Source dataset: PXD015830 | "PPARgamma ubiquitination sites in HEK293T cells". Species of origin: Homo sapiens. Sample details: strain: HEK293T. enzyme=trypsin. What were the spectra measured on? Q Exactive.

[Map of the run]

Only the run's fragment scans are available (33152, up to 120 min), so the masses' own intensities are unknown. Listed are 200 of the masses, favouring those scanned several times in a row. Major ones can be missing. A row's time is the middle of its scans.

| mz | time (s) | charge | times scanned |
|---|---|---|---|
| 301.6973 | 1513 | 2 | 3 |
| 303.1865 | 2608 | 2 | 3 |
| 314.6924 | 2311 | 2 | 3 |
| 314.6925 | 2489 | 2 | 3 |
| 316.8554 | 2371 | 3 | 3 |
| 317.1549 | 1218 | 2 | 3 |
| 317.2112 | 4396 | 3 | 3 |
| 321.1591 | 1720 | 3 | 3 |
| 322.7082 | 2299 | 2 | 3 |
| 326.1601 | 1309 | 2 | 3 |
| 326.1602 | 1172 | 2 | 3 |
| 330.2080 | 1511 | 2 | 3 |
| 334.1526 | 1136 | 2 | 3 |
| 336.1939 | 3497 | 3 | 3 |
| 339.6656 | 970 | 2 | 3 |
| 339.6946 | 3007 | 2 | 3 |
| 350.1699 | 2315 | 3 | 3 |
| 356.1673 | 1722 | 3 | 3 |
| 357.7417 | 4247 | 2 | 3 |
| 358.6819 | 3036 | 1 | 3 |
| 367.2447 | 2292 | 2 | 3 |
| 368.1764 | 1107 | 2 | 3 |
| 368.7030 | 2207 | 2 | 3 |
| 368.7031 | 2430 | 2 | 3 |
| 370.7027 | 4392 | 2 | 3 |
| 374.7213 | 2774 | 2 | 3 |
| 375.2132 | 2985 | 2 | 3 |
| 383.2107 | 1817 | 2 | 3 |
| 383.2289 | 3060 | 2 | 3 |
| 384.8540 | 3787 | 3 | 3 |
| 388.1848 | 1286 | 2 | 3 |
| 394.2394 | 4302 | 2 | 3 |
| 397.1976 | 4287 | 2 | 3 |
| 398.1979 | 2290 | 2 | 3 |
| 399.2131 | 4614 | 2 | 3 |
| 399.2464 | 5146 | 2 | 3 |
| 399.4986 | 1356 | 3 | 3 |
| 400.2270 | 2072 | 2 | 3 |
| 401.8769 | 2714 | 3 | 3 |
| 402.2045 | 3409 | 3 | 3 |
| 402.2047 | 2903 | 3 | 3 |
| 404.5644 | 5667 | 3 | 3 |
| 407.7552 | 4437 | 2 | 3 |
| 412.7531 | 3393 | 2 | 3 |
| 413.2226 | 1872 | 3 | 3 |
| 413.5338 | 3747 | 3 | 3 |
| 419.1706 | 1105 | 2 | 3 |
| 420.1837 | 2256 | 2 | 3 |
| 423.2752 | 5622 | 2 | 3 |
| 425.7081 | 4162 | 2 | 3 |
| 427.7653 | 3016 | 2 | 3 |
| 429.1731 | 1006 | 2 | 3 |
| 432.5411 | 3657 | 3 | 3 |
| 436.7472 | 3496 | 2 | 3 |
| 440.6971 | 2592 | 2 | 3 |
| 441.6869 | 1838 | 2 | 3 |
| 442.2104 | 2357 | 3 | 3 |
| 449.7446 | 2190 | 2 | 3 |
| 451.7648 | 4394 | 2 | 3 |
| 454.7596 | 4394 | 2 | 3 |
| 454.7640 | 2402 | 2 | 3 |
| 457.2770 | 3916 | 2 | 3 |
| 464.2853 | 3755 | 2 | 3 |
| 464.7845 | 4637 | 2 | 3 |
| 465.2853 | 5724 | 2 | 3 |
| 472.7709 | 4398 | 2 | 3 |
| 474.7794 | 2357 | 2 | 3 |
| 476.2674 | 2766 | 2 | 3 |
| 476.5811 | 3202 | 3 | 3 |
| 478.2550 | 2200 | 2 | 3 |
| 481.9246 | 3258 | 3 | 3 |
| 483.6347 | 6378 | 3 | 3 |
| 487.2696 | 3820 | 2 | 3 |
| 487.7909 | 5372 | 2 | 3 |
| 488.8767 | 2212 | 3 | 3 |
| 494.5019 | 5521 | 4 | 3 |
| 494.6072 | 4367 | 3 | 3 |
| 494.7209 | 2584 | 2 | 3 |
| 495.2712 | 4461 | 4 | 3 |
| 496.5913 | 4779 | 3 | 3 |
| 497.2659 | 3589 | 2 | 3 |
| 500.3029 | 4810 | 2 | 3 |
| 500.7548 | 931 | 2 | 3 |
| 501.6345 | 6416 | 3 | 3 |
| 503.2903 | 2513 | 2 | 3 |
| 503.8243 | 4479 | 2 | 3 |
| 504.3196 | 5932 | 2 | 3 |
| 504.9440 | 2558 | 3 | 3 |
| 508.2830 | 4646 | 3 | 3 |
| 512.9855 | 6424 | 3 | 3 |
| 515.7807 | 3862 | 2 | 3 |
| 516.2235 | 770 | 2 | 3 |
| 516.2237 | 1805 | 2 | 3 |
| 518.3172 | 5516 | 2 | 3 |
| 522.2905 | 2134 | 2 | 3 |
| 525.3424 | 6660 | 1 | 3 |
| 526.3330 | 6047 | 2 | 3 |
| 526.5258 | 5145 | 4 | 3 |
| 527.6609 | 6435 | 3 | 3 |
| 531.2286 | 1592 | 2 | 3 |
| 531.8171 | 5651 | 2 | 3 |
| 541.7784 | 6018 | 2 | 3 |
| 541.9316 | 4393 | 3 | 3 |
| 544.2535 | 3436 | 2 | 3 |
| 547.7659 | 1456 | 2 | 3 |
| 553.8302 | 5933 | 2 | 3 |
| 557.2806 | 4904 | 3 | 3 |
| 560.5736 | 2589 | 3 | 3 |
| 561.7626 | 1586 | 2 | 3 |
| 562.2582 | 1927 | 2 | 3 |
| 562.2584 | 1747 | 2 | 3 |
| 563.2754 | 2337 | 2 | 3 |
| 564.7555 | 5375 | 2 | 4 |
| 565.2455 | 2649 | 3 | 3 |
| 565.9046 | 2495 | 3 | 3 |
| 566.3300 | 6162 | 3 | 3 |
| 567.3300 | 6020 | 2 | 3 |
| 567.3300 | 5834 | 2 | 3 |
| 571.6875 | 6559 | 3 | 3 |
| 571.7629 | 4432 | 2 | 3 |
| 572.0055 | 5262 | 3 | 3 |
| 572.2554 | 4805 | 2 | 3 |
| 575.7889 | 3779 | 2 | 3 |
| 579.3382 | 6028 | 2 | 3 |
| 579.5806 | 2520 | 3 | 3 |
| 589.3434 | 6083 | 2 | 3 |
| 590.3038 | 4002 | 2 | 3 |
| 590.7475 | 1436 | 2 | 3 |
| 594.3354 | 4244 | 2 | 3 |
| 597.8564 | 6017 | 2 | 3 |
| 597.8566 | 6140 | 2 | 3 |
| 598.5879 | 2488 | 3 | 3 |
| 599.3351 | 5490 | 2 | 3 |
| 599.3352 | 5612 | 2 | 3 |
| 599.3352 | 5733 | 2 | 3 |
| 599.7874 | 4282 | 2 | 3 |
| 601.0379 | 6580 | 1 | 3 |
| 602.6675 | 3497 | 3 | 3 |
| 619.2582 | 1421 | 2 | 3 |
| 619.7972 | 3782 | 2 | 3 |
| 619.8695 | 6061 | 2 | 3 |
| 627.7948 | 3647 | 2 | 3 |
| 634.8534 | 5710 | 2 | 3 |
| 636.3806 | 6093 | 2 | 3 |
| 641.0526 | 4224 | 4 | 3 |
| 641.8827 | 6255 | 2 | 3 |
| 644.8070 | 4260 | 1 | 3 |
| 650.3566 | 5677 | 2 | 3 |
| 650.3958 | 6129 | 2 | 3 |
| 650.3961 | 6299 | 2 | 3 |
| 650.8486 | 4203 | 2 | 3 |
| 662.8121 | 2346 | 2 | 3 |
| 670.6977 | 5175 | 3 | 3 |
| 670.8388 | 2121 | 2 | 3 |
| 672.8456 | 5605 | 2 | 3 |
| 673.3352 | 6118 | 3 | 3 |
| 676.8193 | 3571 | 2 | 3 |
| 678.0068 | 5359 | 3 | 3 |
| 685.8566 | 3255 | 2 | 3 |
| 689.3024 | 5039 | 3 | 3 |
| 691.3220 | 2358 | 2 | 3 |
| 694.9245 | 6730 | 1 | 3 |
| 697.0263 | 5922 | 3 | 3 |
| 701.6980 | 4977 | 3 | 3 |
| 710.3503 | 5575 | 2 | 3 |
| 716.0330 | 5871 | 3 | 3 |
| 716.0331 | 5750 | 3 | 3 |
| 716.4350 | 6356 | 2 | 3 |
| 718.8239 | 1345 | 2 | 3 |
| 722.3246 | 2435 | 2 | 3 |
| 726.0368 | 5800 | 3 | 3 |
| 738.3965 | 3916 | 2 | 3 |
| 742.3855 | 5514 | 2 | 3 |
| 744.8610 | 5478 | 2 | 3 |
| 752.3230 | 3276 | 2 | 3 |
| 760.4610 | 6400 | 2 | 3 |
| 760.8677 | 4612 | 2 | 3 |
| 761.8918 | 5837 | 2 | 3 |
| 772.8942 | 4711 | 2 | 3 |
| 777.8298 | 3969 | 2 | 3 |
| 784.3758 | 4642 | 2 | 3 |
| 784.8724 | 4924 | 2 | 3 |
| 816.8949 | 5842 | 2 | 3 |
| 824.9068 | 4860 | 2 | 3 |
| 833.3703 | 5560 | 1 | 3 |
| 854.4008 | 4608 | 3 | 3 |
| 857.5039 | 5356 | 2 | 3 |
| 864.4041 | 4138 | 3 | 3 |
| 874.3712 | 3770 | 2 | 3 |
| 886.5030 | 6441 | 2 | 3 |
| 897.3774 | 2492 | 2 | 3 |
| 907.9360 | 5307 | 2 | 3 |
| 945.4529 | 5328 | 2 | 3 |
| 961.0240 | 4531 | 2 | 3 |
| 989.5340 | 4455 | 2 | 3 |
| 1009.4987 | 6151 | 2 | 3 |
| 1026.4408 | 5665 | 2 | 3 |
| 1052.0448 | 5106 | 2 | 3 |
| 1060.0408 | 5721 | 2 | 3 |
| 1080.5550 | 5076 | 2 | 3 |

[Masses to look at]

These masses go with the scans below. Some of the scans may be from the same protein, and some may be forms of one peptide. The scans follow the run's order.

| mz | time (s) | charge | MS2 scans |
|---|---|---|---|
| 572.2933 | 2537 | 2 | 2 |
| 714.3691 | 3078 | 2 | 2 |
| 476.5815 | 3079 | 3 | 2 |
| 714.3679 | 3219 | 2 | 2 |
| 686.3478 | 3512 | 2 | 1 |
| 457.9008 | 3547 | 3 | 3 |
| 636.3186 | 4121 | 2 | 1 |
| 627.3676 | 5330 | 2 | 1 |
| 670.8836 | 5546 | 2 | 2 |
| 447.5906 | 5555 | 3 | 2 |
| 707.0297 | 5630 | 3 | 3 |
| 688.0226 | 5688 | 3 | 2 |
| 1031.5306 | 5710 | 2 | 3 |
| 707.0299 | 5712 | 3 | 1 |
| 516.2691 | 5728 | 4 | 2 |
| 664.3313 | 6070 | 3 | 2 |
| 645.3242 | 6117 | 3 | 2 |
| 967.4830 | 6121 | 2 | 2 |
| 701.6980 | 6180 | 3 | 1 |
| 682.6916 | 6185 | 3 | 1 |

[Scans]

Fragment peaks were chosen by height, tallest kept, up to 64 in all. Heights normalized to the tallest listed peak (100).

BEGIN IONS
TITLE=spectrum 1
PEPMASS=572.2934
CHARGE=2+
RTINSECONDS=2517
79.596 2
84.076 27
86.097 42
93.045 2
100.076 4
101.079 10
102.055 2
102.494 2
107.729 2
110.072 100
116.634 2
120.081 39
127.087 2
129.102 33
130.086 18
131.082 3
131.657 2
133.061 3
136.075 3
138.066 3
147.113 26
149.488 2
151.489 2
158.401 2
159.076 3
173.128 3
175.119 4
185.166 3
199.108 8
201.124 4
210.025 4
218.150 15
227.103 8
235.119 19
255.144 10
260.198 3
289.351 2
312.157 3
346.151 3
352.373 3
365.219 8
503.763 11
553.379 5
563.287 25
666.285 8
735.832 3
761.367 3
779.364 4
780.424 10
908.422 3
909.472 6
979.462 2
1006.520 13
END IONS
Candidate sequences: {"HPESSQLFAK": "near certain"}
From: Peroxisome proliferator-activated receptor gamma (PPARG, P37231)
Annotated peaks: imm L/I 86.097, imm E 102.055, imm H 110.072, imm F 120.081, y1-18 129.102, y1-17 130.086, y1 147.113, int(PE-28) 199.108, y2-17 201.124, y2 218.150, int(PE) 227.103, b2 235.119, b3-18 346.151, y3 365.219, y9^2+ 503.763, prec-18^2+ 563.287, b6 666.285, b7 779.364, y7 780.424, b8-18 908.422, y8 909.472, b9-18 979.462, y9 1006.520

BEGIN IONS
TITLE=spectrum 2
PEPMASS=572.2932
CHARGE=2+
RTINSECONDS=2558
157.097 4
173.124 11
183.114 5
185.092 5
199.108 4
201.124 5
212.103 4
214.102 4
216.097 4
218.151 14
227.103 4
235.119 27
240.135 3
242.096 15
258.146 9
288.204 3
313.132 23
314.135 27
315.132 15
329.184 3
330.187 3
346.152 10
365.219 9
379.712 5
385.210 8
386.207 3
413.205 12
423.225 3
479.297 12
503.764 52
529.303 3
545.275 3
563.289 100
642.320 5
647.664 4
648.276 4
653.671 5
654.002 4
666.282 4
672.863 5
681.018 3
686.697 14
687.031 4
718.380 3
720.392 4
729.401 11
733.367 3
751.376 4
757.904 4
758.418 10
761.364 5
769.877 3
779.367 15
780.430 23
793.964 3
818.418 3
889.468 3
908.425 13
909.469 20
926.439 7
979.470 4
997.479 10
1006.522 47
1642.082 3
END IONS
The same precursor as scan 1. Shared peaks include scan 1's b6, b7, y2, y3, y7, y8, y9 and y9^2+.
Candidate sequences: {"HPESSQLFAK": "near certain"}
From: Peroxisome proliferator-activated receptor gamma (PPARG, P37231)
Annotated peaks: int(PE-28) 199.108, y2-17 201.124, int(SQ) 216.097, y2 218.151, int(PE) 227.103, b2 235.119, int(PES) 314.135, int(SQL) 329.184, b3-18 346.152, y3 365.219, y9^2+ 503.764, prec-18^2+ 563.289, b6-18 648.276, b6 666.282, a7 751.376, b7-18 761.364, b7 779.367, y7 780.430, b8-18 908.425, y8 909.469, b8 926.439, b9-18 979.470, b9 997.479, y9 1006.522

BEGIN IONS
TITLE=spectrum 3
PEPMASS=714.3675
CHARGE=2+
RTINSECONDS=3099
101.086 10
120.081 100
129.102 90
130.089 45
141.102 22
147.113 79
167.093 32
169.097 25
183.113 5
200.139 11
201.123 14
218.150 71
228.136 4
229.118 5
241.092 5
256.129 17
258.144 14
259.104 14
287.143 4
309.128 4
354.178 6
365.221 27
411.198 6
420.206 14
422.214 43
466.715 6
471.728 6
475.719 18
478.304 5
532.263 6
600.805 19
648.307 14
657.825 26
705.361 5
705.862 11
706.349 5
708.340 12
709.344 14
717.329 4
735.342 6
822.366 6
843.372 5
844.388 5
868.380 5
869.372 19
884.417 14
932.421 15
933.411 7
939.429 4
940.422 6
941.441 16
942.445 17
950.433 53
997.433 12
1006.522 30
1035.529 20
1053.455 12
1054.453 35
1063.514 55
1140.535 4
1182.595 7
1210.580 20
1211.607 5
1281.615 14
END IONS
Relative to scan 1, this peptide measures about 284.15 Da heavier. Recurring here: scan 1's y1, y2, y3 and y9. Shifted by that mass: that scan's b6 to 950.433 (b8 here), b7 to 1063.514 (b9 here).
Candidate sequences: {"LNH(+57.02)PESSQLFAK": "very likely"}
From: Peroxisome proliferator-activated receptor gamma (PPARG, P37231)
Annotated peaks: imm F 120.081, y1-18 129.102, y1 147.113, a2 200.139, y2-17 201.123, y2 218.150, b2 228.136, int(NH(+57.02)) 309.128, y3 365.221, b3 422.214, b8-18^2+ 466.715, b8^2+ 475.719, y4 478.304, b9^2+ 532.263, y10^2+ 600.805, b5 648.307, y11^2+ 657.825, prec-18^2+ 705.361, prec-17^2+ 705.862, b6-18 717.329, b6 735.342, b7 822.366, b8-18 932.421, b8-17 933.411, b8 950.433, y9 1006.522, b9 1063.514, y10-18 1182.595, b10 1210.580, b11 1281.615

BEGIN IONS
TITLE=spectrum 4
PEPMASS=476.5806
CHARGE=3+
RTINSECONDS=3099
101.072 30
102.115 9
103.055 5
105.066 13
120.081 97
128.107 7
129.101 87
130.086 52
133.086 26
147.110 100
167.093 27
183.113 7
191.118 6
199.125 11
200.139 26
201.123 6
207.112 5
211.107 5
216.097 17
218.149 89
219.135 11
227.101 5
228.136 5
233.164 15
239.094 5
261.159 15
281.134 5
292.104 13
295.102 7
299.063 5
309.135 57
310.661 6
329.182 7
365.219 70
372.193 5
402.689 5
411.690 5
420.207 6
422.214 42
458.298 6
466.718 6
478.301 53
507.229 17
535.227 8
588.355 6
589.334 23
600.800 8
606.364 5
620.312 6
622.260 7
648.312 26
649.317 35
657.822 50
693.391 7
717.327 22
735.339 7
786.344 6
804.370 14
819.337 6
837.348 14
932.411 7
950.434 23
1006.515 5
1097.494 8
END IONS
The same neutral mass as scan 3, at another charge and at about the same time. Recurring here: that scan's b8, y1, y2, y3, y4, y9, y10^2+ and y11^2+.
Candidate sequences: {"LNH(+57.02)PESSQLFAK": "very likely"}
From: Peroxisome proliferator-activated receptor gamma (PPARG, P37231)
Annotated peaks: imm Q 101.072, imm F 120.081, y1-18 129.101, y1-17 130.086, y1 147.110, y3^2+ 183.113, a2 200.139, y2-17 201.123, b2-17 211.107, int(SQ) 216.097, y2 218.149, int(PE) 227.101, b2 228.136, int(LF-28) 233.164, int(LF) 261.159, int(SQL) 329.182, y3 365.219, b7-18^2+ 402.689, b7^2+ 411.690, b3 422.214, b8-18^2+ 466.718, y4 478.301, int(NH(+57.02)PE) 535.227, y5-17 589.334, y10^2+ 600.800, y5 606.364, a5 620.312, b5 648.312, y11-17^2+ 649.317, y11^2+ 657.822, y6 693.391, b6-18 717.327, b6 735.339, b7-18 804.370, b8-18 932.411, b8 950.434, y9 1006.515

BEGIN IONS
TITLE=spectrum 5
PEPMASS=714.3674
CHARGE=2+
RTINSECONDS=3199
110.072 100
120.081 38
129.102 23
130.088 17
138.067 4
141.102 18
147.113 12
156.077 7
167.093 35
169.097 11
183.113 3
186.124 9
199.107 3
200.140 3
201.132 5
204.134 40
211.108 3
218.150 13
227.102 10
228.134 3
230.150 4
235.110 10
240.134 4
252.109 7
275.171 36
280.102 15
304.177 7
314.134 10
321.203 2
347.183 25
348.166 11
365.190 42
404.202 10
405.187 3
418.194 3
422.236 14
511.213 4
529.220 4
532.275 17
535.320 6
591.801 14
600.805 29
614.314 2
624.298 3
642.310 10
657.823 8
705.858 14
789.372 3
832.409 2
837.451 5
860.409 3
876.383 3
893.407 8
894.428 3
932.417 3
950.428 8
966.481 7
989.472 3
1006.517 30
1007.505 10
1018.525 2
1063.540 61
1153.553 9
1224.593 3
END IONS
Candidate sequences: unidentified

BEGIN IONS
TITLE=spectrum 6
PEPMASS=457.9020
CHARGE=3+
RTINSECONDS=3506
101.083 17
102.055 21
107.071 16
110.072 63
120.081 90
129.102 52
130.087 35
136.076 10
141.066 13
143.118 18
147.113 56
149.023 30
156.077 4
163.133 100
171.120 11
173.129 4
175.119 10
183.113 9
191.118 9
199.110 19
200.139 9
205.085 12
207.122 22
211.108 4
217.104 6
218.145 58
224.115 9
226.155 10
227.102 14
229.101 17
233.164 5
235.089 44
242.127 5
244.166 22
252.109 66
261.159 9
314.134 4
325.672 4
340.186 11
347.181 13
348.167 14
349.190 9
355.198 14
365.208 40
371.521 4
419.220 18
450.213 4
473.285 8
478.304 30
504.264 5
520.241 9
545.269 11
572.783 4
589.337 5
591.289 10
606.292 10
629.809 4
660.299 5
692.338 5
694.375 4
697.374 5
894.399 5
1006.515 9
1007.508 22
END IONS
Relative to scan 4, the neutral mass is about 56.04 Da lighter. Shared peaks include that scan's y1, y3^2+ and y4. Moved by the same mass, divided by the ion's charge: scan 4's b8 to 894.399, y10^2+ to 572.783, y11^2+ to 629.809.
Candidate sequences: {"LNHPESSQ(+0.98)LFAK": "near certain"}
From: Peroxisome proliferator-activated receptor gamma (PPARG, P37231)
Annotated peaks: imm E 102.055, imm H 110.072, imm F 120.081, y1-18 129.102, y1-17 130.087, y1 147.113, y3^2+ 183.113, a2 200.139, b2-17 211.108, int(PES) 314.134, b3-18 347.181, b3-17 348.167, y4 478.304, y9^2+ 504.264, y10^2+ 572.783, b5 591.289, y11^2+ 629.809, y6 694.375, b8 894.399, y9 1007.508

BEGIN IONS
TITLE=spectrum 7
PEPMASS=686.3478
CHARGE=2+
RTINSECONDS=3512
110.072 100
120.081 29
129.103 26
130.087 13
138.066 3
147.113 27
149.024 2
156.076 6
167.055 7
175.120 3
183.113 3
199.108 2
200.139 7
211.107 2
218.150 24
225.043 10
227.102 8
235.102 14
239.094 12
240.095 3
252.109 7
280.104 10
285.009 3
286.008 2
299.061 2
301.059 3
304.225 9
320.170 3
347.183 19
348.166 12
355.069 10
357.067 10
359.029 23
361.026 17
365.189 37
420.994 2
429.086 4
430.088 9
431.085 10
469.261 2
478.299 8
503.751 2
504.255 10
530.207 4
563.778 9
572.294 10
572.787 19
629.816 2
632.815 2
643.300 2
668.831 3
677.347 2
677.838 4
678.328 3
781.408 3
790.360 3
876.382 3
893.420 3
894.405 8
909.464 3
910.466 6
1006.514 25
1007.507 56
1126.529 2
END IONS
The same neutral mass as scan 6, at another charge and at about the same time. The peaks in common include scan 6's b8, y1, y4, y9, y9^2+, y10^2+ and y11^2+.
Candidate sequences: {"LNHPESSQ(+0.98)LFAK": "very likely"}
From: Peroxisome proliferator-activated receptor gamma (PPARG, P37231)
Annotated peaks: imm H 110.072, imm F 120.081, y1-18 129.103, y1-17 130.087, y1 147.113, int(PE-28) 199.108, a2 200.139, b2-17 211.107, y2 218.150, int(PE) 227.102, int(NH) 252.109, b3-18 347.183, b3-17 348.166, b3 365.189, y4 478.299, y9^2+ 504.255, int(PESSQ(+0.98)) 530.207, y10-18^2+ 563.778, y10^2+ 572.787, y11^2+ 629.816, prec-18^2+ 677.347, prec-17^2+ 677.838, b6 678.328, y7 781.408, b8-18 876.382, y8-17 893.420, b8 894.405, y8 910.466, y9 1007.507

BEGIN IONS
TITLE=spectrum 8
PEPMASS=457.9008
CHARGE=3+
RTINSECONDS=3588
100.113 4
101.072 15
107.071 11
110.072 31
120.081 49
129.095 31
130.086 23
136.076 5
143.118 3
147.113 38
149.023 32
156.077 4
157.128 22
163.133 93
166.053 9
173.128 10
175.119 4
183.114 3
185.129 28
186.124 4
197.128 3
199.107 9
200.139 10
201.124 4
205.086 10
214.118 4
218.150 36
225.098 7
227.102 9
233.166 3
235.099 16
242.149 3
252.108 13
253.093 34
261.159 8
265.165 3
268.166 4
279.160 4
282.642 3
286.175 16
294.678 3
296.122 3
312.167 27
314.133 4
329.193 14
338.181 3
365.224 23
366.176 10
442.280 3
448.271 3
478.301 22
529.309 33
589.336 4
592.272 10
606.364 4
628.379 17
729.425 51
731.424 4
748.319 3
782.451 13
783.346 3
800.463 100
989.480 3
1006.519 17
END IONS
The same neutral mass as scan 7, at another charge. A modification may sit on another residue here, which would move the fragments between the two sites. The peaks in common include scan 7's y1, y2 and y4.
Candidate sequences: {"LN(+0.98)HPESSQLFAK": "very likely"}
From: Peroxisome proliferator-activated receptor gamma (PPARG, P37231)
Annotated peaks: imm Q 101.072, imm H 110.072, imm F 120.081, y1-17 130.086, y1 147.113, y3^2+ 183.114, y2-18 200.139, a2 201.124, y2 218.150, int(PES-18) 296.122, int(PES) 314.133, a3 338.181, y3 365.224, b3 366.176, y4 478.301, y5-17 589.336, b5 592.272, y5 606.364, b7-18 748.319, b9-18 989.480, y9 1006.519

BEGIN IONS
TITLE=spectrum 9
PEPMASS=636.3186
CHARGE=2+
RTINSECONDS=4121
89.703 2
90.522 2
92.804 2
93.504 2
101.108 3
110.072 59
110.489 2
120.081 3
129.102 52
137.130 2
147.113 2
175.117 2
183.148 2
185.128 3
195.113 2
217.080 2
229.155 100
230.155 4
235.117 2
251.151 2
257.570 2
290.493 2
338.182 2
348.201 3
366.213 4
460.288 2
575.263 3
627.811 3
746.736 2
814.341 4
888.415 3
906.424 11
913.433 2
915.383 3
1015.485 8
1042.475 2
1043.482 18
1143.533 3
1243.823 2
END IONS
Candidate sequences: {"KTETDMSLHPL": "near certain"}
From: Peroxisome proliferator-activated receptor gamma (PPARG, P37231)
Annotated peaks: a1 101.108, imm H 110.072, int(TD) 217.080, y2 229.155, int(HP) 235.117, int(LH) 251.151, int(SLH) 338.182, y3-18 348.201, y3 366.213, b5 575.263, b8-18 888.415, b8 906.424, a9 1015.485, b9 1043.482, y10 1143.533

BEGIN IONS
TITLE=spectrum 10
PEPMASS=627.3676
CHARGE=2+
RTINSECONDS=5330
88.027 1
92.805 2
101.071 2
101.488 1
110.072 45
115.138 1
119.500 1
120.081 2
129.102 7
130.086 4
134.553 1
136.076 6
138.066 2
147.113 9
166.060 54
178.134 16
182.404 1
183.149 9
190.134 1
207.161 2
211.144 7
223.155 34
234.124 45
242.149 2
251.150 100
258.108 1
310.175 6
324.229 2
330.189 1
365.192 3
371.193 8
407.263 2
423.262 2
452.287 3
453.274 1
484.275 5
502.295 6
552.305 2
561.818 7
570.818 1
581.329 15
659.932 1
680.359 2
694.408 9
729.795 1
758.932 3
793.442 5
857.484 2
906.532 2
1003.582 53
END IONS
Candidate sequences: {"LHPLLQEIYK": "near certain"}
From: Peroxisome proliferator-activated receptor gamma (PPARG, P37231) (or a close relative)
Annotated peaks: imm Q 101.071, imm H 110.072, y1-18 129.102, y1-17 130.086, imm Y 136.076, y1 147.113, int(PL-28) 183.149, int(PL) 211.144, a2 223.155, int(LQ) 242.149, b2 251.150, int(QE) 258.108, y2 310.175, int(PLL) 324.229, b3-18 330.189, int(LQE) 371.193, y3 423.262, int(PLLQ) 452.287, int(LLQE) 484.275, y8^2+ 502.295, y4 552.305, y9-18^2+ 561.818, y9^2+ 570.818, int(PLLQE) 581.329, y5 680.359, int(PLLQEI) 694.408, y6 793.442, y7 906.532, y8 1003.582

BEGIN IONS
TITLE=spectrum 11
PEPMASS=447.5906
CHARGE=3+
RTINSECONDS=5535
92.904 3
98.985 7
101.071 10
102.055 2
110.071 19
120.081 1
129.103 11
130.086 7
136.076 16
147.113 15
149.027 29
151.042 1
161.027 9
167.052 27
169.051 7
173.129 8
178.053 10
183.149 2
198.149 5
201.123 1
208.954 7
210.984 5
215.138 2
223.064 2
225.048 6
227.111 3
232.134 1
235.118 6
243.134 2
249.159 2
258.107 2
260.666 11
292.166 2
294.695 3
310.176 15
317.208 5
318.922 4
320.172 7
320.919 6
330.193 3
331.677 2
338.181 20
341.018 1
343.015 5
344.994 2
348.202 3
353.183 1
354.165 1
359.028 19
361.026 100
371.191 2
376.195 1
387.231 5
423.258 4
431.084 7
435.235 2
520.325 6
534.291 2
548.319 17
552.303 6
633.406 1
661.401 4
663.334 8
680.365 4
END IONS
Against scan 10, this peptide measures about 87.03 Da heavier. Shared peaks include scan 10's y1, y2, y3, y4 and y5. Moved by the same mass: that scan's b2 to 338.181 (b3 here).
Candidate sequences: {"SLHPLLQEIYK": "near certain"}
From: Peroxisome proliferator-activated receptor gamma (PPARG, P37231) (or a close relative)
Annotated peaks: imm Q 101.071, imm E 102.055, imm H 110.071, y1-18 129.103, y1-17 130.086, imm Y 136.076, y1 147.113, a2 173.129, b2 201.123, y2-18 292.166, y2 310.176, b3-18 320.172, y5-18^2+ 331.677, b3 338.181, int(LHP) 348.202, int(LQE-18) 353.183, int(LQE) 371.191, y3 423.258, b4 435.235, a5 520.325, y4-18 534.291, b5 548.319, y4 552.303, a6 633.406, b6 661.401, y5-17 663.334, y5 680.365

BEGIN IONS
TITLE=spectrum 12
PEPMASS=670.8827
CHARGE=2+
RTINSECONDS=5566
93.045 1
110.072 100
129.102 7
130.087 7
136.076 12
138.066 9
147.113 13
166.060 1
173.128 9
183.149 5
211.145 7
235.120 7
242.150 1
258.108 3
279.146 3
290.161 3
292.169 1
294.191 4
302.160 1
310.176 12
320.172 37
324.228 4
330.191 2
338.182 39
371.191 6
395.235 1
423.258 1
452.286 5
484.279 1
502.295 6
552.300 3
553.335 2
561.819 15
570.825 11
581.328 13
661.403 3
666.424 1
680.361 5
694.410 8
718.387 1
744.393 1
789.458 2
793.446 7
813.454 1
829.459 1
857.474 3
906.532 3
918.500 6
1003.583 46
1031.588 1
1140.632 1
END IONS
Same neutral mass as scan 11, in a different charge state. Recurring here: scan 11's b3, b6, y1, y2, y3, y4 and y5.
Candidate sequences: {"SLHPLLQEIYK": "near certain"}
From: Peroxisome proliferator-activated receptor gamma (PPARG, P37231) (or a close relative)
Annotated peaks: imm H 110.072, y1-18 129.102, y1-17 130.087, imm Y 136.076, y1 147.113, a2 173.128, int(PL-28) 183.149, int(PL) 211.145, int(HP) 235.120, int(LQ) 242.150, int(QE) 258.108, y2 310.176, b3-18 320.172, int(PLL) 324.228, b3 338.182, int(LQE) 371.191, b7^2+ 395.235, y3 423.258, int(PLLQ) 452.286, int(LLQE) 484.279, y8^2+ 502.295, y4 552.300, y9-18^2+ 561.819, y9^2+ 570.825, int(PLLQE) 581.328, b6 661.403, y5 680.361, int(PLLQEI) 694.410, b7 789.458, y6 793.446, y7 906.532, b8 918.500, y8 1003.583, b9 1031.588, y9 1140.632

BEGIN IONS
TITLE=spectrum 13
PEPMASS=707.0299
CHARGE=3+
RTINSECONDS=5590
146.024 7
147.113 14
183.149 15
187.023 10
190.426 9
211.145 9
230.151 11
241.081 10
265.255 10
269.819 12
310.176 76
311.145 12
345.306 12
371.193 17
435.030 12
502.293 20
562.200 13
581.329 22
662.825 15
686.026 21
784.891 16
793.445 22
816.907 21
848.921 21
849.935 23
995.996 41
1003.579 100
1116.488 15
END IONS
Candidate sequences: {"KTETDM(+15.99)SLH(+57.02)PLLQEIYK": "long shot", "KTETD(+57.02)M(+15.99)SLHPLLQEIYK": "long shot", "KTE(+57.02)TDM(+15.99)SLHPLLQEIYK": "long shot"}
Too few site-determining ions to place the modification firmly.
From: Peroxisome proliferator-activated receptor gamma (PPARG, P37231), if the peptide is right
Annotated peaks (best match): y1 147.113, int(PL-28) 183.149, int(PL) 211.145, b2 230.151, y2 310.176, int(LQE) 371.193, y8^2+ 502.293, int(PLLQE) 581.329, y6 793.445, b14^2+ 848.921, y16^2+ 995.996, y8 1003.579, b9 1116.488

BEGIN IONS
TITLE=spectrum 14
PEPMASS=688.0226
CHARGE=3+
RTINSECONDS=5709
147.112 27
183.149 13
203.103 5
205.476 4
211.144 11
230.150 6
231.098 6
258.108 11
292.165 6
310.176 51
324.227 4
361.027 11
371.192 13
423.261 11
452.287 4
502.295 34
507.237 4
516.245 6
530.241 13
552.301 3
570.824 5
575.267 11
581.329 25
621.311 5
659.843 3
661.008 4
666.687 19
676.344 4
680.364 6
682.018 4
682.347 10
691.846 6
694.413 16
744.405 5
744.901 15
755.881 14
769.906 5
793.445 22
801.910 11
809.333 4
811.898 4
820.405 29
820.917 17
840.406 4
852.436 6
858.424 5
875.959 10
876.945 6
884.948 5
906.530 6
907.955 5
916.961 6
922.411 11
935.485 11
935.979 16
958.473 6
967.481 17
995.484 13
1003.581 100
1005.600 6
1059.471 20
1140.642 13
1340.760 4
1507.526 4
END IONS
Against scan 12, this peptide measures about 721.30 Da heavier. Recurring here: that scan's y4, y5, y6, y7, y8, y8^2+, y9 and y9^2+. Moved by the same mass, divided by the ion's charge: scan 12's b3 to 1059.471 (b9 here), b7^2+ to 755.881 (b13^2+ here).
Candidate sequences: {"KTETDM(+15.99)SLHPLLQEIYK": "near certain"}
From: Peroxisome proliferator-activated receptor gamma (PPARG, P37231)
Annotated peaks: y1 147.112, int(PL-28) 183.149, int(TE-28) 203.103, int(PL) 211.144, b2 230.150, int(TE) 231.098, int(QE) 258.108, y2-18 292.165, y2 310.176, int(PLL) 324.227, int(LQE) 371.192, y3 423.261, int(PLLQ) 452.287, y8^2+ 502.295, b9^2+ 530.241, y4 552.301, y9^2+ 570.824, b5 575.267, int(PLLQE) 581.329, prec-64^3+ 666.687, y5 680.364, prec-18^3+ 682.018, prec-17^3+ 682.347, b12^2+ 691.846, int(PLLQEI) 694.413, y12^2+ 744.405, b13^2+ 755.881, y6 793.445, y13^2+ 801.910, b7 809.333, b14-17^2+ 811.898, b14^2+ 820.405, y14^2+ 852.436, b8-64 858.424, b15^2+ 876.945, y7 906.530, y15-18^2+ 907.955, y15^2+ 916.961, b8 922.411, y16-64^2+ 935.485, y16-64^2+ iso1 935.979, b16^2+ 958.473, y16^2+ 967.481, b9-64 995.484, y8 1003.581, b9 1059.471, y9 1140.642, y11 1340.760

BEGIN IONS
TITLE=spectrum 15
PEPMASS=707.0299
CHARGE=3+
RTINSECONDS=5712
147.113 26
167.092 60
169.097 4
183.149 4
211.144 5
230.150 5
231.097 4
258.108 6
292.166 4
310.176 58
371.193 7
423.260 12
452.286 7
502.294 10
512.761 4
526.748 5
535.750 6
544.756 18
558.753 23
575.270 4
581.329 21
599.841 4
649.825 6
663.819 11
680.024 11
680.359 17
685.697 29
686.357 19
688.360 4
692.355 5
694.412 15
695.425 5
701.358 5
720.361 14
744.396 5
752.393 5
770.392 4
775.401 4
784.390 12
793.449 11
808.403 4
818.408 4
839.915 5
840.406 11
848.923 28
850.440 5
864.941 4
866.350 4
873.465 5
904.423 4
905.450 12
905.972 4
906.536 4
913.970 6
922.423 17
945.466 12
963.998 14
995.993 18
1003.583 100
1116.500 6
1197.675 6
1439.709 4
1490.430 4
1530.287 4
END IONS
Compared with scan 14, this peptide measures about 57.02 Da heavier. Shared peaks include that scan's y1, y2, y3, y5, y6, y7, y8 and y8^2+. Shifted by that mass, divided by the ion's charge: scan 14's b9 to 1116.500, b9^2+ to 558.753, b12^2+ to 720.361, b13^2+ to 784.390, b14^2+ to 848.923.
Candidate sequences: {"KTETDM(+15.99)SLH(+57.02)PLLQEIYK": "very likely"}
From: Peroxisome proliferator-activated receptor gamma (PPARG, P37231)
Annotated peaks: y1 147.113, int(PL-28) 183.149, int(PL) 211.144, b2 230.150, int(TE) 231.097, int(QE) 258.108, y2-18 292.166, y2 310.176, int(LQE) 371.193, y3 423.260, int(PLLQ) 452.286, y8^2+ 502.294, b9^2+ 558.753, b5 575.270, int(PLLQE) 581.329, b11^2+ 663.819, y5 680.359, prec-64^3+ 685.697, int(PLLQEI) 694.412, prec-17^3+ 701.358, b12^2+ 720.361, b13-18^2+ 775.401, b13^2+ 784.390, y6 793.449, b14-18^2+ 839.915, b14-17^2+ 840.406, b14^2+ 848.923, b8-18 904.423, b15^2+ 905.450, y7 906.536, b8 922.423, y15^2+ 945.466, y16-64^2+ 963.998, y16^2+ 995.993, y8 1003.583, b9 1116.500, y9 1197.675, b12 1439.709

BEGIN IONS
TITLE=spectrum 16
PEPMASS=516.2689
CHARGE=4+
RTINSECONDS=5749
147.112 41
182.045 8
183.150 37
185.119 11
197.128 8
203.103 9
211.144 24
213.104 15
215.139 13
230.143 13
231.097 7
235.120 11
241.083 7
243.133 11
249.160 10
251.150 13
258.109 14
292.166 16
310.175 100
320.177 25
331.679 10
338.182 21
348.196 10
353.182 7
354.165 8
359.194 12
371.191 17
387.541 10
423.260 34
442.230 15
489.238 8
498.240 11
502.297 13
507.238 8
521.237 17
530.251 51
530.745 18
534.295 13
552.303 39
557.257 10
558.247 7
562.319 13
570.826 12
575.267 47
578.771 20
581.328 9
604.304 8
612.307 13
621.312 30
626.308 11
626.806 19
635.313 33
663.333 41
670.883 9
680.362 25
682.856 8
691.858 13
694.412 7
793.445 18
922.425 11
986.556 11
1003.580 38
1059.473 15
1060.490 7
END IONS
The same neutral mass as scan 14, at another charge. Shared peaks include that scan's y2, y3, y4, y5, y6, y8, y8^2+ and y9^2+.
Candidate sequences: {"KTETDM(+15.99)SLHPLLQEIYK": "near certain"}
From: Peroxisome proliferator-activated receptor gamma (PPARG, P37231)
Annotated peaks: y1 147.112, int(PL-28) 183.150, int(TE-28) 203.103, int(PL) 211.144, int(EI-28) 215.139, int(TE) 231.097, int(HP) 235.120, int(EI) 243.133, int(LH) 251.150, int(QE) 258.109, y2-18 292.166, y2 310.175, y5-18^2+ 331.679, int(SLH) 338.182, int(LQE-18) 353.182, b3 359.194, int(LQE) 371.191, y3 423.260, b4-18 442.230, y8^2+ 502.297, b9-18^2+ 521.237, b9^2+ 530.251, y4-18 534.295, y4 552.303, b5-18 557.257, b5-17 558.247, y9-17^2+ 562.319, y9^2+ 570.826, b5 575.267, b10^2+ 578.771, int(PLLQE) 581.328, b11-18^2+ 626.308, b11-17^2+ 626.806, b11^2+ 635.313, y5-17 663.333, y11^2+ 670.883, y5 680.362, b12-18^2+ 682.856, b12^2+ 691.858, int(PLLQEI) 694.412, y6 793.445, b8 922.425, y8-17 986.556, y8 1003.580, b9 1059.473

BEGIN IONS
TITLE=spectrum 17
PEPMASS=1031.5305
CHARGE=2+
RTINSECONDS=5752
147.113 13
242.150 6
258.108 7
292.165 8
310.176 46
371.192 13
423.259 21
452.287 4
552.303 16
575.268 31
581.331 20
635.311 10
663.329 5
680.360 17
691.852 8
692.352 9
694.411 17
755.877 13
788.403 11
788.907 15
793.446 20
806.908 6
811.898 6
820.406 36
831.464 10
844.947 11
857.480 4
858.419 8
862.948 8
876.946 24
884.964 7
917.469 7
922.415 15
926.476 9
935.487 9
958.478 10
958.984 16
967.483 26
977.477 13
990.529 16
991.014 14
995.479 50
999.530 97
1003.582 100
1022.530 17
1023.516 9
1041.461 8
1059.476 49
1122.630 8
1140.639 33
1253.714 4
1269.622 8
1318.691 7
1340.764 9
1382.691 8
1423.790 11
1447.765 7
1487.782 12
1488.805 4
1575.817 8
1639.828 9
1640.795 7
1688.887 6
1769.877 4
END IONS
The same neutral mass as scan 16, in a different charge state and at about the same time. Recurring here: that scan's b12^2+, y1, y2, y3, y4, y5, y6 and y8.
Candidate sequences: {"KTETDM(+15.99)SLHPLLQEIYK": "near certain"}
From: Peroxisome proliferator-activated receptor gamma (PPARG, P37231)
Annotated peaks: y1 147.113, int(LQ) 242.150, int(QE) 258.108, y2-18 292.165, y2 310.176, int(LQE) 371.192, y3 423.259, int(PLLQ) 452.287, y4 552.303, b5 575.268, int(PLLQE) 581.331, b11^2+ 635.311, y5-17 663.329, y5 680.360, b12^2+ 691.852, b12^2+ iso1 692.352, int(PLLQEI) 694.411, b13^2+ 755.877, y6 793.446, b14-17^2+ 811.898, b14^2+ 820.406, b8-64 858.419, b15^2+ 876.946, b8 922.415, y16-64^2+ 935.487, b16^2+ 958.478, b16^2+ iso1 958.984, y16^2+ 967.483, b9-64 995.479, prec-64^2+ 999.530, y8 1003.582, prec-18^2+ 1022.530, b9-18 1041.461, b9 1059.476, y9-18 1122.630, y9 1140.639, y10 1253.714, b11 1269.622, y11 1340.764, b12 1382.691, y12-64 1423.790, y12 1487.782, b15-64 1688.887

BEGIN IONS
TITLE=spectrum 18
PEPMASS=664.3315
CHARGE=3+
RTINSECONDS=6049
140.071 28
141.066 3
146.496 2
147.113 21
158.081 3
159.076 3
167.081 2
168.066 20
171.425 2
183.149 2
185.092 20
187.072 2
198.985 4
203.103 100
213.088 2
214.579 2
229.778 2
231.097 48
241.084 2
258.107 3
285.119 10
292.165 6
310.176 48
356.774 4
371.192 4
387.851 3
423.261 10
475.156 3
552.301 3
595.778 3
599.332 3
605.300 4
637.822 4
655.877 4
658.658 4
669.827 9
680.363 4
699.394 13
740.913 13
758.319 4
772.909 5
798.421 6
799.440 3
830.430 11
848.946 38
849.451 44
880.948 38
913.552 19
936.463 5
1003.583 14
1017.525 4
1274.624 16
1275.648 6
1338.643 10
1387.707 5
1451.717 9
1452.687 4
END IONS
Compared with scan 14, the neutral mass is about 71.07 Da lighter. Recurring here: that scan's y1, y2, y3, y4, y5 and y8.
Candidate sequences: {"TETDM(+15.99)SLH(+57.02)PLLQEIYK": "very likely"}
From: Peroxisome proliferator-activated receptor gamma (PPARG, P37231)
Annotated peaks: y1 147.113, a2 203.103, b2-18 213.088, b2 231.097, int(QE) 258.107, y2-18 292.165, y2 310.176, int(LQE) 371.192, y3 423.261, y4 552.301, y9^2+ 599.332, y10^2+ 655.877, prec-17^3+ 658.658, y5 680.363, y11^2+ 699.394, y12-64^2+ 740.913, y12^2+ 772.909, y13-64^2+ 798.421, y13^2+ 830.430, y14-64^2+ 848.946, y14-64^2+ iso1 849.451, y14^2+ 880.948, y15-18^2+ 936.463, y8 1003.583

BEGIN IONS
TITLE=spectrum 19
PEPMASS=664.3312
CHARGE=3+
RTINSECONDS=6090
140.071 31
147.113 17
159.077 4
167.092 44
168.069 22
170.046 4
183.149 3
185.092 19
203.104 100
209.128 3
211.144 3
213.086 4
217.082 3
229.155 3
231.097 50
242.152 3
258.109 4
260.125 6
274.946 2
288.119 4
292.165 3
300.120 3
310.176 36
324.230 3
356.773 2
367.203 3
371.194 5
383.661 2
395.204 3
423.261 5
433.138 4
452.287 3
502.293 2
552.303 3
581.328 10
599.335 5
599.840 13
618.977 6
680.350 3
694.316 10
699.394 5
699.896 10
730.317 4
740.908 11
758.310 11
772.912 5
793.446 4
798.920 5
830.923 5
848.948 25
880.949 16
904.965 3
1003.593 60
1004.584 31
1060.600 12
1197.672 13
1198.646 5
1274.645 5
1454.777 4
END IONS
Same precursor as scan 18. Shared peaks include scan 18's y2, y3, y4, y8, y9^2+, y11^2+, y12^2+ and y14^2+.
Candidate sequences: {"TETDM(+15.99)SLH(+57.02)PLLQEIYK": "very likely"}
From: Peroxisome proliferator-activated receptor gamma (PPARG, P37231)
Annotated peaks: y1 147.113, int(PL-28) 183.149, a2 203.104, int(PL) 211.144, b2-18 213.086, int(TD) 217.082, b2 231.097, int(LQ) 242.152, int(QE) 258.109, y2-18 292.165, y2 310.176, int(PLL) 324.230, int(LQE) 371.194, int(SLH(+57.02)) 395.204, y3 423.261, int(PLLQ) 452.287, y8^2+ 502.293, y4 552.303, int(PLLQE) 581.328, y9^2+ 599.335, y11^2+ 699.394, y12-64^2+ 740.908, y12^2+ 772.912, y6 793.446, y14-64^2+ 848.948, y14^2+ 880.949, y8 1003.593, y9 1197.672

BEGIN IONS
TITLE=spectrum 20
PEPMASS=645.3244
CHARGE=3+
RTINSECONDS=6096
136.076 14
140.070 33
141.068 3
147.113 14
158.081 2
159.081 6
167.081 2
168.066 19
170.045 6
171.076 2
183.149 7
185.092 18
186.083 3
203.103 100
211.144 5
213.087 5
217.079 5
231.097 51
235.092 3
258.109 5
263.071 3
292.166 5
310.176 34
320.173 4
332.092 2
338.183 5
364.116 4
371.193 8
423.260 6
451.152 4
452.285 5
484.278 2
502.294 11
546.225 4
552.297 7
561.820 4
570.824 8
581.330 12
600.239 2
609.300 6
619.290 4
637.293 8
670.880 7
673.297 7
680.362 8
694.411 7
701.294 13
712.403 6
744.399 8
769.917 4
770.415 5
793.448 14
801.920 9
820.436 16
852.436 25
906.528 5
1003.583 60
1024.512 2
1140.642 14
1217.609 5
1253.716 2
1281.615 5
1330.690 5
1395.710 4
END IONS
Relative to scan 19, this peptide measures about 57.02 Da lighter. Recurring here: that scan's b2, y1, y2, y3, y4, y6, y8 and y8^2+. Moved by the same mass, divided by the ion's charge: that scan's y9 to 1140.642, y9^2+ to 570.824, y11^2+ to 670.880, y12^2+ to 744.399, y14^2+ to 852.436.
Candidate sequences: {"TETDM(+15.99)SLHPLLQEIYK": "near certain"}
From: Peroxisome proliferator-activated receptor gamma (PPARG, P37231)
Annotated peaks: imm Y 136.076, y1 147.113, int(PL-28) 183.149, a2 203.103, int(PL) 211.144, b2-18 213.087, b2 231.097, int(QE) 258.109, int(DM(+15.99)) 263.071, y2-18 292.166, y2 310.176, int(SLH-18) 320.173, int(SLH) 338.183, int(TDM(+15.99)) 364.116, int(LQE) 371.193, y3 423.260, int(TDM(+15.99)S) 451.152, int(PLLQ) 452.285, int(LLQE) 484.278, y8^2+ 502.294, y4 552.297, y9-18^2+ 561.820, y9^2+ 570.824, int(PLLQE) 581.330, y11^2+ 670.880, y5 680.362, int(PLLQEI) 694.411, y12-64^2+ 712.403, y12^2+ 744.399, y13-64^2+ 769.917, y13-64^2+ iso1 770.415, y6 793.448, y13^2+ 801.920, y14-64^2+ 820.436, y14^2+ 852.436, y7 906.528, y8 1003.583, y9 1140.642, y10 1253.716

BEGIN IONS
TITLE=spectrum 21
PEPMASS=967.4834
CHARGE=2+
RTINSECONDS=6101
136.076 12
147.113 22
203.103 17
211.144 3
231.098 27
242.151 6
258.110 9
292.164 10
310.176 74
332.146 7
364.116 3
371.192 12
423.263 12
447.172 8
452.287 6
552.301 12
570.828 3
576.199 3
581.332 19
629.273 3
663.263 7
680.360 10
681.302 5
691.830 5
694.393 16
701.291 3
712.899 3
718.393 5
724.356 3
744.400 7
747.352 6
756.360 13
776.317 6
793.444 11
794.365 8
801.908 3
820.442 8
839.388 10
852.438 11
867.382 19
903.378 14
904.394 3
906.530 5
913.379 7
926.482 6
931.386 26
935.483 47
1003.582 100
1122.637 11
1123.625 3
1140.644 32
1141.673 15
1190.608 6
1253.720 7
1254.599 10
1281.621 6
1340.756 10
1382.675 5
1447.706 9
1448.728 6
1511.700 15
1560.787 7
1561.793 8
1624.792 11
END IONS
The same neutral mass as scan 20, at another charge and at about the same time. Recurring here: that scan's y7, y8, y9, y9^2+, y10, y12^2+, y13^2+ and y14^2+.
Candidate sequences: {"TETDM(+15.99)SLHPLLQEIYK": "near certain"}
From: Peroxisome proliferator-activated receptor gamma (PPARG, P37231)
Annotated peaks: imm Y 136.076, y1 147.113, a2 203.103, int(PL) 211.144, b2 231.098, int(LQ) 242.151, int(QE) 258.110, y2-18 292.164, y2 310.176, b3 332.146, int(TDM(+15.99)) 364.116, int(LQE) 371.192, y3 423.263, b4 447.172, int(PLLQ) 452.287, y4 552.301, y9^2+ 570.828, b5-18 576.199, int(PLLQE) 581.332, y5 680.360, b12^2+ 691.830, y12^2+ 744.400, b13-18^2+ 747.352, b13^2+ 756.360, b7-18 776.317, y6 793.444, y13^2+ 801.908, y14-64^2+ 820.442, y14^2+ 852.438, b8-64 867.382, y7 906.530, b8-18 913.379, b8 931.386, prec-64^2+ 935.483, y8 1003.582, y9-18 1122.637, y9-17 1123.625, y9 1140.644, b11-64 1190.608, y10 1253.720, b11 1254.599, y11 1340.756, b12 1382.675, b13-64 1447.706, b13 1511.700, b14-64 1560.787, b14-64 iso1 1561.793, b14 1624.792

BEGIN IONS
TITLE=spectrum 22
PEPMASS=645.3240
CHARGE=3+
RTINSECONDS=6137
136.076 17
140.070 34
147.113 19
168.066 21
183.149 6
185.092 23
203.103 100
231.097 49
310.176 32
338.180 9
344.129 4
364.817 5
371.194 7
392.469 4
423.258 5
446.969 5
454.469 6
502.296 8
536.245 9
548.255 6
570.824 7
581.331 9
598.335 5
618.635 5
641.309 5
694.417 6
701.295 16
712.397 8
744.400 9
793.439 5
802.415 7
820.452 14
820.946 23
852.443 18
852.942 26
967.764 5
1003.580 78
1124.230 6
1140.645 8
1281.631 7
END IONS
The same precursor as scan 20. The peaks in common include scan 20's y3, y6, y8, y8^2+, y9, y9^2+, y12^2+ and y14^2+.
Candidate sequences: {"TETDM(+15.99)SLHPLLQEIYK": "near certain"}
From: Peroxisome proliferator-activated receptor gamma (PPARG, P37231)
Annotated peaks: imm Y 136.076, y1 147.113, a2 203.103, b2 231.097, y2 310.176, int(SLH) 338.180, int(LQE) 371.194, y3 423.258, y8^2+ 502.296, y9^2+ 570.824, int(PLLQE) 581.331, int(PLLQEI) 694.417, y12-64^2+ 712.397, y12^2+ 744.400, y6 793.439, y14^2+ 852.443, y14^2+ iso1 852.942, y8 1003.580, y9 1140.645

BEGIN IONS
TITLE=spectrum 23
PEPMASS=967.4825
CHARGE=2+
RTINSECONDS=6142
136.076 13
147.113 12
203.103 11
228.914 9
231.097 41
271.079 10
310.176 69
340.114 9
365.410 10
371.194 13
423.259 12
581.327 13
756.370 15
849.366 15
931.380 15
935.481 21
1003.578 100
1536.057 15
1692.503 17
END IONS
Same neutral mass as scan 22, at another charge and at about the same time. Recurring here: scan 22's b2, y1, y2, y3 and y8.
Candidate sequences: {"TETDM(+15.99)SLHPLLQEIYK": "very likely"}
From: Peroxisome proliferator-activated receptor gamma (PPARG, P37231)
Annotated peaks: imm Y 136.076, y1 147.113, a2 203.103, b2 231.097, y2 310.176, int(LQE) 371.194, y3 423.259, int(PLLQE) 581.327, b8 931.380, prec-64^2+ 935.481, y8 1003.578

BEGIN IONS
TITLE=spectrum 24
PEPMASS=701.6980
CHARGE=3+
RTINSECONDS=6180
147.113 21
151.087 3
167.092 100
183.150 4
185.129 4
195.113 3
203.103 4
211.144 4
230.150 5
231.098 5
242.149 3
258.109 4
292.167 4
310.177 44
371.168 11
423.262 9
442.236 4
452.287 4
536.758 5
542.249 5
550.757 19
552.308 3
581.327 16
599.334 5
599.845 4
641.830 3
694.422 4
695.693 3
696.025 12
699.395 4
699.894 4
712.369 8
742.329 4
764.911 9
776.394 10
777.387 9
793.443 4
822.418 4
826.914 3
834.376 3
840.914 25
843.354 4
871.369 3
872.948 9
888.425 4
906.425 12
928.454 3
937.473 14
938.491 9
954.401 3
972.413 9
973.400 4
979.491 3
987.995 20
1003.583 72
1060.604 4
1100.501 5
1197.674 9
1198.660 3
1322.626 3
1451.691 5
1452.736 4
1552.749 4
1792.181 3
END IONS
Compared with scan 15, this peptide measures about 16.00 Da lighter. The peaks in common include that scan's b2, y1, y2, y3, y6, y8 and y9. Moved by the same mass, divided by the ion's charge: scan 15's b8 to 906.425, b9 to 1100.501, b9^2+ to 550.757, b12^2+ to 712.369, b13^2+ to 776.394.
Candidate sequences: {"KTETDMSLH(+57.02)PLLQEIYK": "very likely"}
From: Peroxisome proliferator-activated receptor gamma (PPARG, P37231)
Annotated peaks: y1 147.113, int(PL-28) 183.150, int(TE-28) 203.103, int(PL) 211.144, b2 230.150, int(TE) 231.098, int(LQ) 242.149, int(QE) 258.109, y2-18 292.167, y2 310.177, y3 423.262, b4-18 442.236, int(PLLQ) 452.287, b9-17^2+ 542.249, b9^2+ 550.757, y4 552.308, int(PLLQE) 581.327, y9^2+ 599.334, prec-18^3+ 695.693, prec-17^3+ 696.025, y11^2+ 699.395, y11^2+ iso1 699.894, b12^2+ 712.369, y12^2+ 764.911, b13^2+ 776.394, y6 793.443, y13^2+ 822.418, b14^2+ 840.914, y14^2+ 872.948, b8-18 888.425, b8 906.425, y15-18^2+ 928.454, y15^2+ 937.473, y16-17^2+ 979.491, y16^2+ 987.995, y8 1003.583, b9 1100.501, y9 1197.674

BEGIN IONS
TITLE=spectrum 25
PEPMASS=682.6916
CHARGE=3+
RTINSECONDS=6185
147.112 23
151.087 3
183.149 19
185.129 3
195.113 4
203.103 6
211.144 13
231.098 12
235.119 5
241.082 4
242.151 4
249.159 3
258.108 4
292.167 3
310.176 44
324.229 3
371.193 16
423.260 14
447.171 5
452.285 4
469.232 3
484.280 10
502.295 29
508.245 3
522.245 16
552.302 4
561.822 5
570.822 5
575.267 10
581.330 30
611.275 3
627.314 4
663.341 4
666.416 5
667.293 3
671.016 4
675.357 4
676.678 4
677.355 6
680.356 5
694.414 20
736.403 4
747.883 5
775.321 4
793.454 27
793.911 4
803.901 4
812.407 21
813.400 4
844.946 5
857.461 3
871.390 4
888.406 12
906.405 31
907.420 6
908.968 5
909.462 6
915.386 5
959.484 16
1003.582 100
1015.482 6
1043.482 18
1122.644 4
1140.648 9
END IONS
Relative to scan 24, this peptide measures about 57.02 Da lighter. Shared peaks include that scan's y1, y2, y3, y4 and y8. Shifted by that mass, divided by the ion's charge: scan 24's b9 to 1043.482, b9^2+ to 522.245, b13^2+ to 747.883, b14^2+ to 812.407, y9 to 1140.648.
Candidate sequences: {"KTETDMSLHPLLQEIYK": "near certain"}
From: Peroxisome proliferator-activated receptor gamma (PPARG, P37231)
Annotated peaks: y1 147.112, int(PL-28) 183.149, int(TE-28) 203.103, int(PL) 211.144, int(TE) 231.098, int(HP) 235.119, int(LQ) 242.151, int(QE) 258.108, y2-18 292.167, y2 310.176, int(PLL) 324.229, int(LQE) 371.193, y3 423.260, int(TETD) 447.171, int(PLLQ) 452.285, int(LLQE) 484.280, y8^2+ 502.295, b9^2+ 522.245, y4 552.302, y9-18^2+ 561.822, y9^2+ 570.822, b5 575.267, int(PLLQE) 581.330, b11^2+ 627.314, y5-17 663.341, y5 680.356, int(PLLQEI) 694.414, y12^2+ 736.403, b13^2+ 747.883, b7-18 775.321, y13^2+ 793.911, b14^2+ 812.407, b8-18 888.406, y15^2+ 908.968, y15^2+ iso1 909.462, y16^2+ 959.484, y8 1003.582, a9 1015.482, b9 1043.482, y9 1140.648

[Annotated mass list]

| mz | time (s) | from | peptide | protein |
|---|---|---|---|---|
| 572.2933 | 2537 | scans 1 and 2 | HPESSQLFAK | PPARG |
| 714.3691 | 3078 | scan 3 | LNH(+57.02)PESSQLFAK | PPARG |
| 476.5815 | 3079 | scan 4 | LNH(+57.02)PESSQLFAK | PPARG |
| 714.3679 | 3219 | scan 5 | unknown | - |
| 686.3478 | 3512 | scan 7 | LNHPESSQ(+0.98)LFAK | PPARG |
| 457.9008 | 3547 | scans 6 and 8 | LNHPESSQ(+0.98)LFAK | PPARG |
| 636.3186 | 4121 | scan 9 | KTETDMSLHPL | PPARG |
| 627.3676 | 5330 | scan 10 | LHPLLQEIYK | PPARG (or a close relative) |
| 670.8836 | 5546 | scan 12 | SLHPLLQEIYK | PPARG (or a close relative) |
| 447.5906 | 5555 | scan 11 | SLHPLLQEIYK | PPARG (or a close relative) |
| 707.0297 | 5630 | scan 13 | KTETDM(+15.99)SLH(+57.02)PLLQEIYK (only a guess) | PPARG, if the peptide is right |
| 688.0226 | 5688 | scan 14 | KTETDM(+15.99)SLHPLLQEIYK | PPARG |
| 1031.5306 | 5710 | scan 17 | KTETDM(+15.99)SLHPLLQEIYK | PPARG |
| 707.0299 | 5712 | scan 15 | KTETDM(+15.99)SLH(+57.02)PLLQEIYK | PPARG |
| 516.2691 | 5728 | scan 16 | KTETDM(+15.99)SLHPLLQEIYK | PPARG |
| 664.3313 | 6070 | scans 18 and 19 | TETDM(+15.99)SLH(+57.02)PLLQEIYK | PPARG |
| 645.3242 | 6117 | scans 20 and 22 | TETDM(+15.99)SLHPLLQEIYK | PPARG |
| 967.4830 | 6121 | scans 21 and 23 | TETDM(+15.99)SLHPLLQEIYK | PPARG |
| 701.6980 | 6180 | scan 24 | KTETDMSLH(+57.02)PLLQEIYK | PPARG |
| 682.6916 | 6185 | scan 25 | KTETDMSLHPLLQEIYK | PPARG |

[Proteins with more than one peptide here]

- Scans 1, 2, 3, 4, 6, 7, 8, 9, 10, 11, 12, 14, 15, 16, 17, 18, 19, 20, 21, 22, 23, 24 and 25: 7 peptides of Peroxisome proliferator-activated receptor gamma (PPARG, P37231). These scans cover residues 451-462 and 486-502 of its 505 residues. 2 of the peptides could also come from a close relative. Scan 13 may belong here too.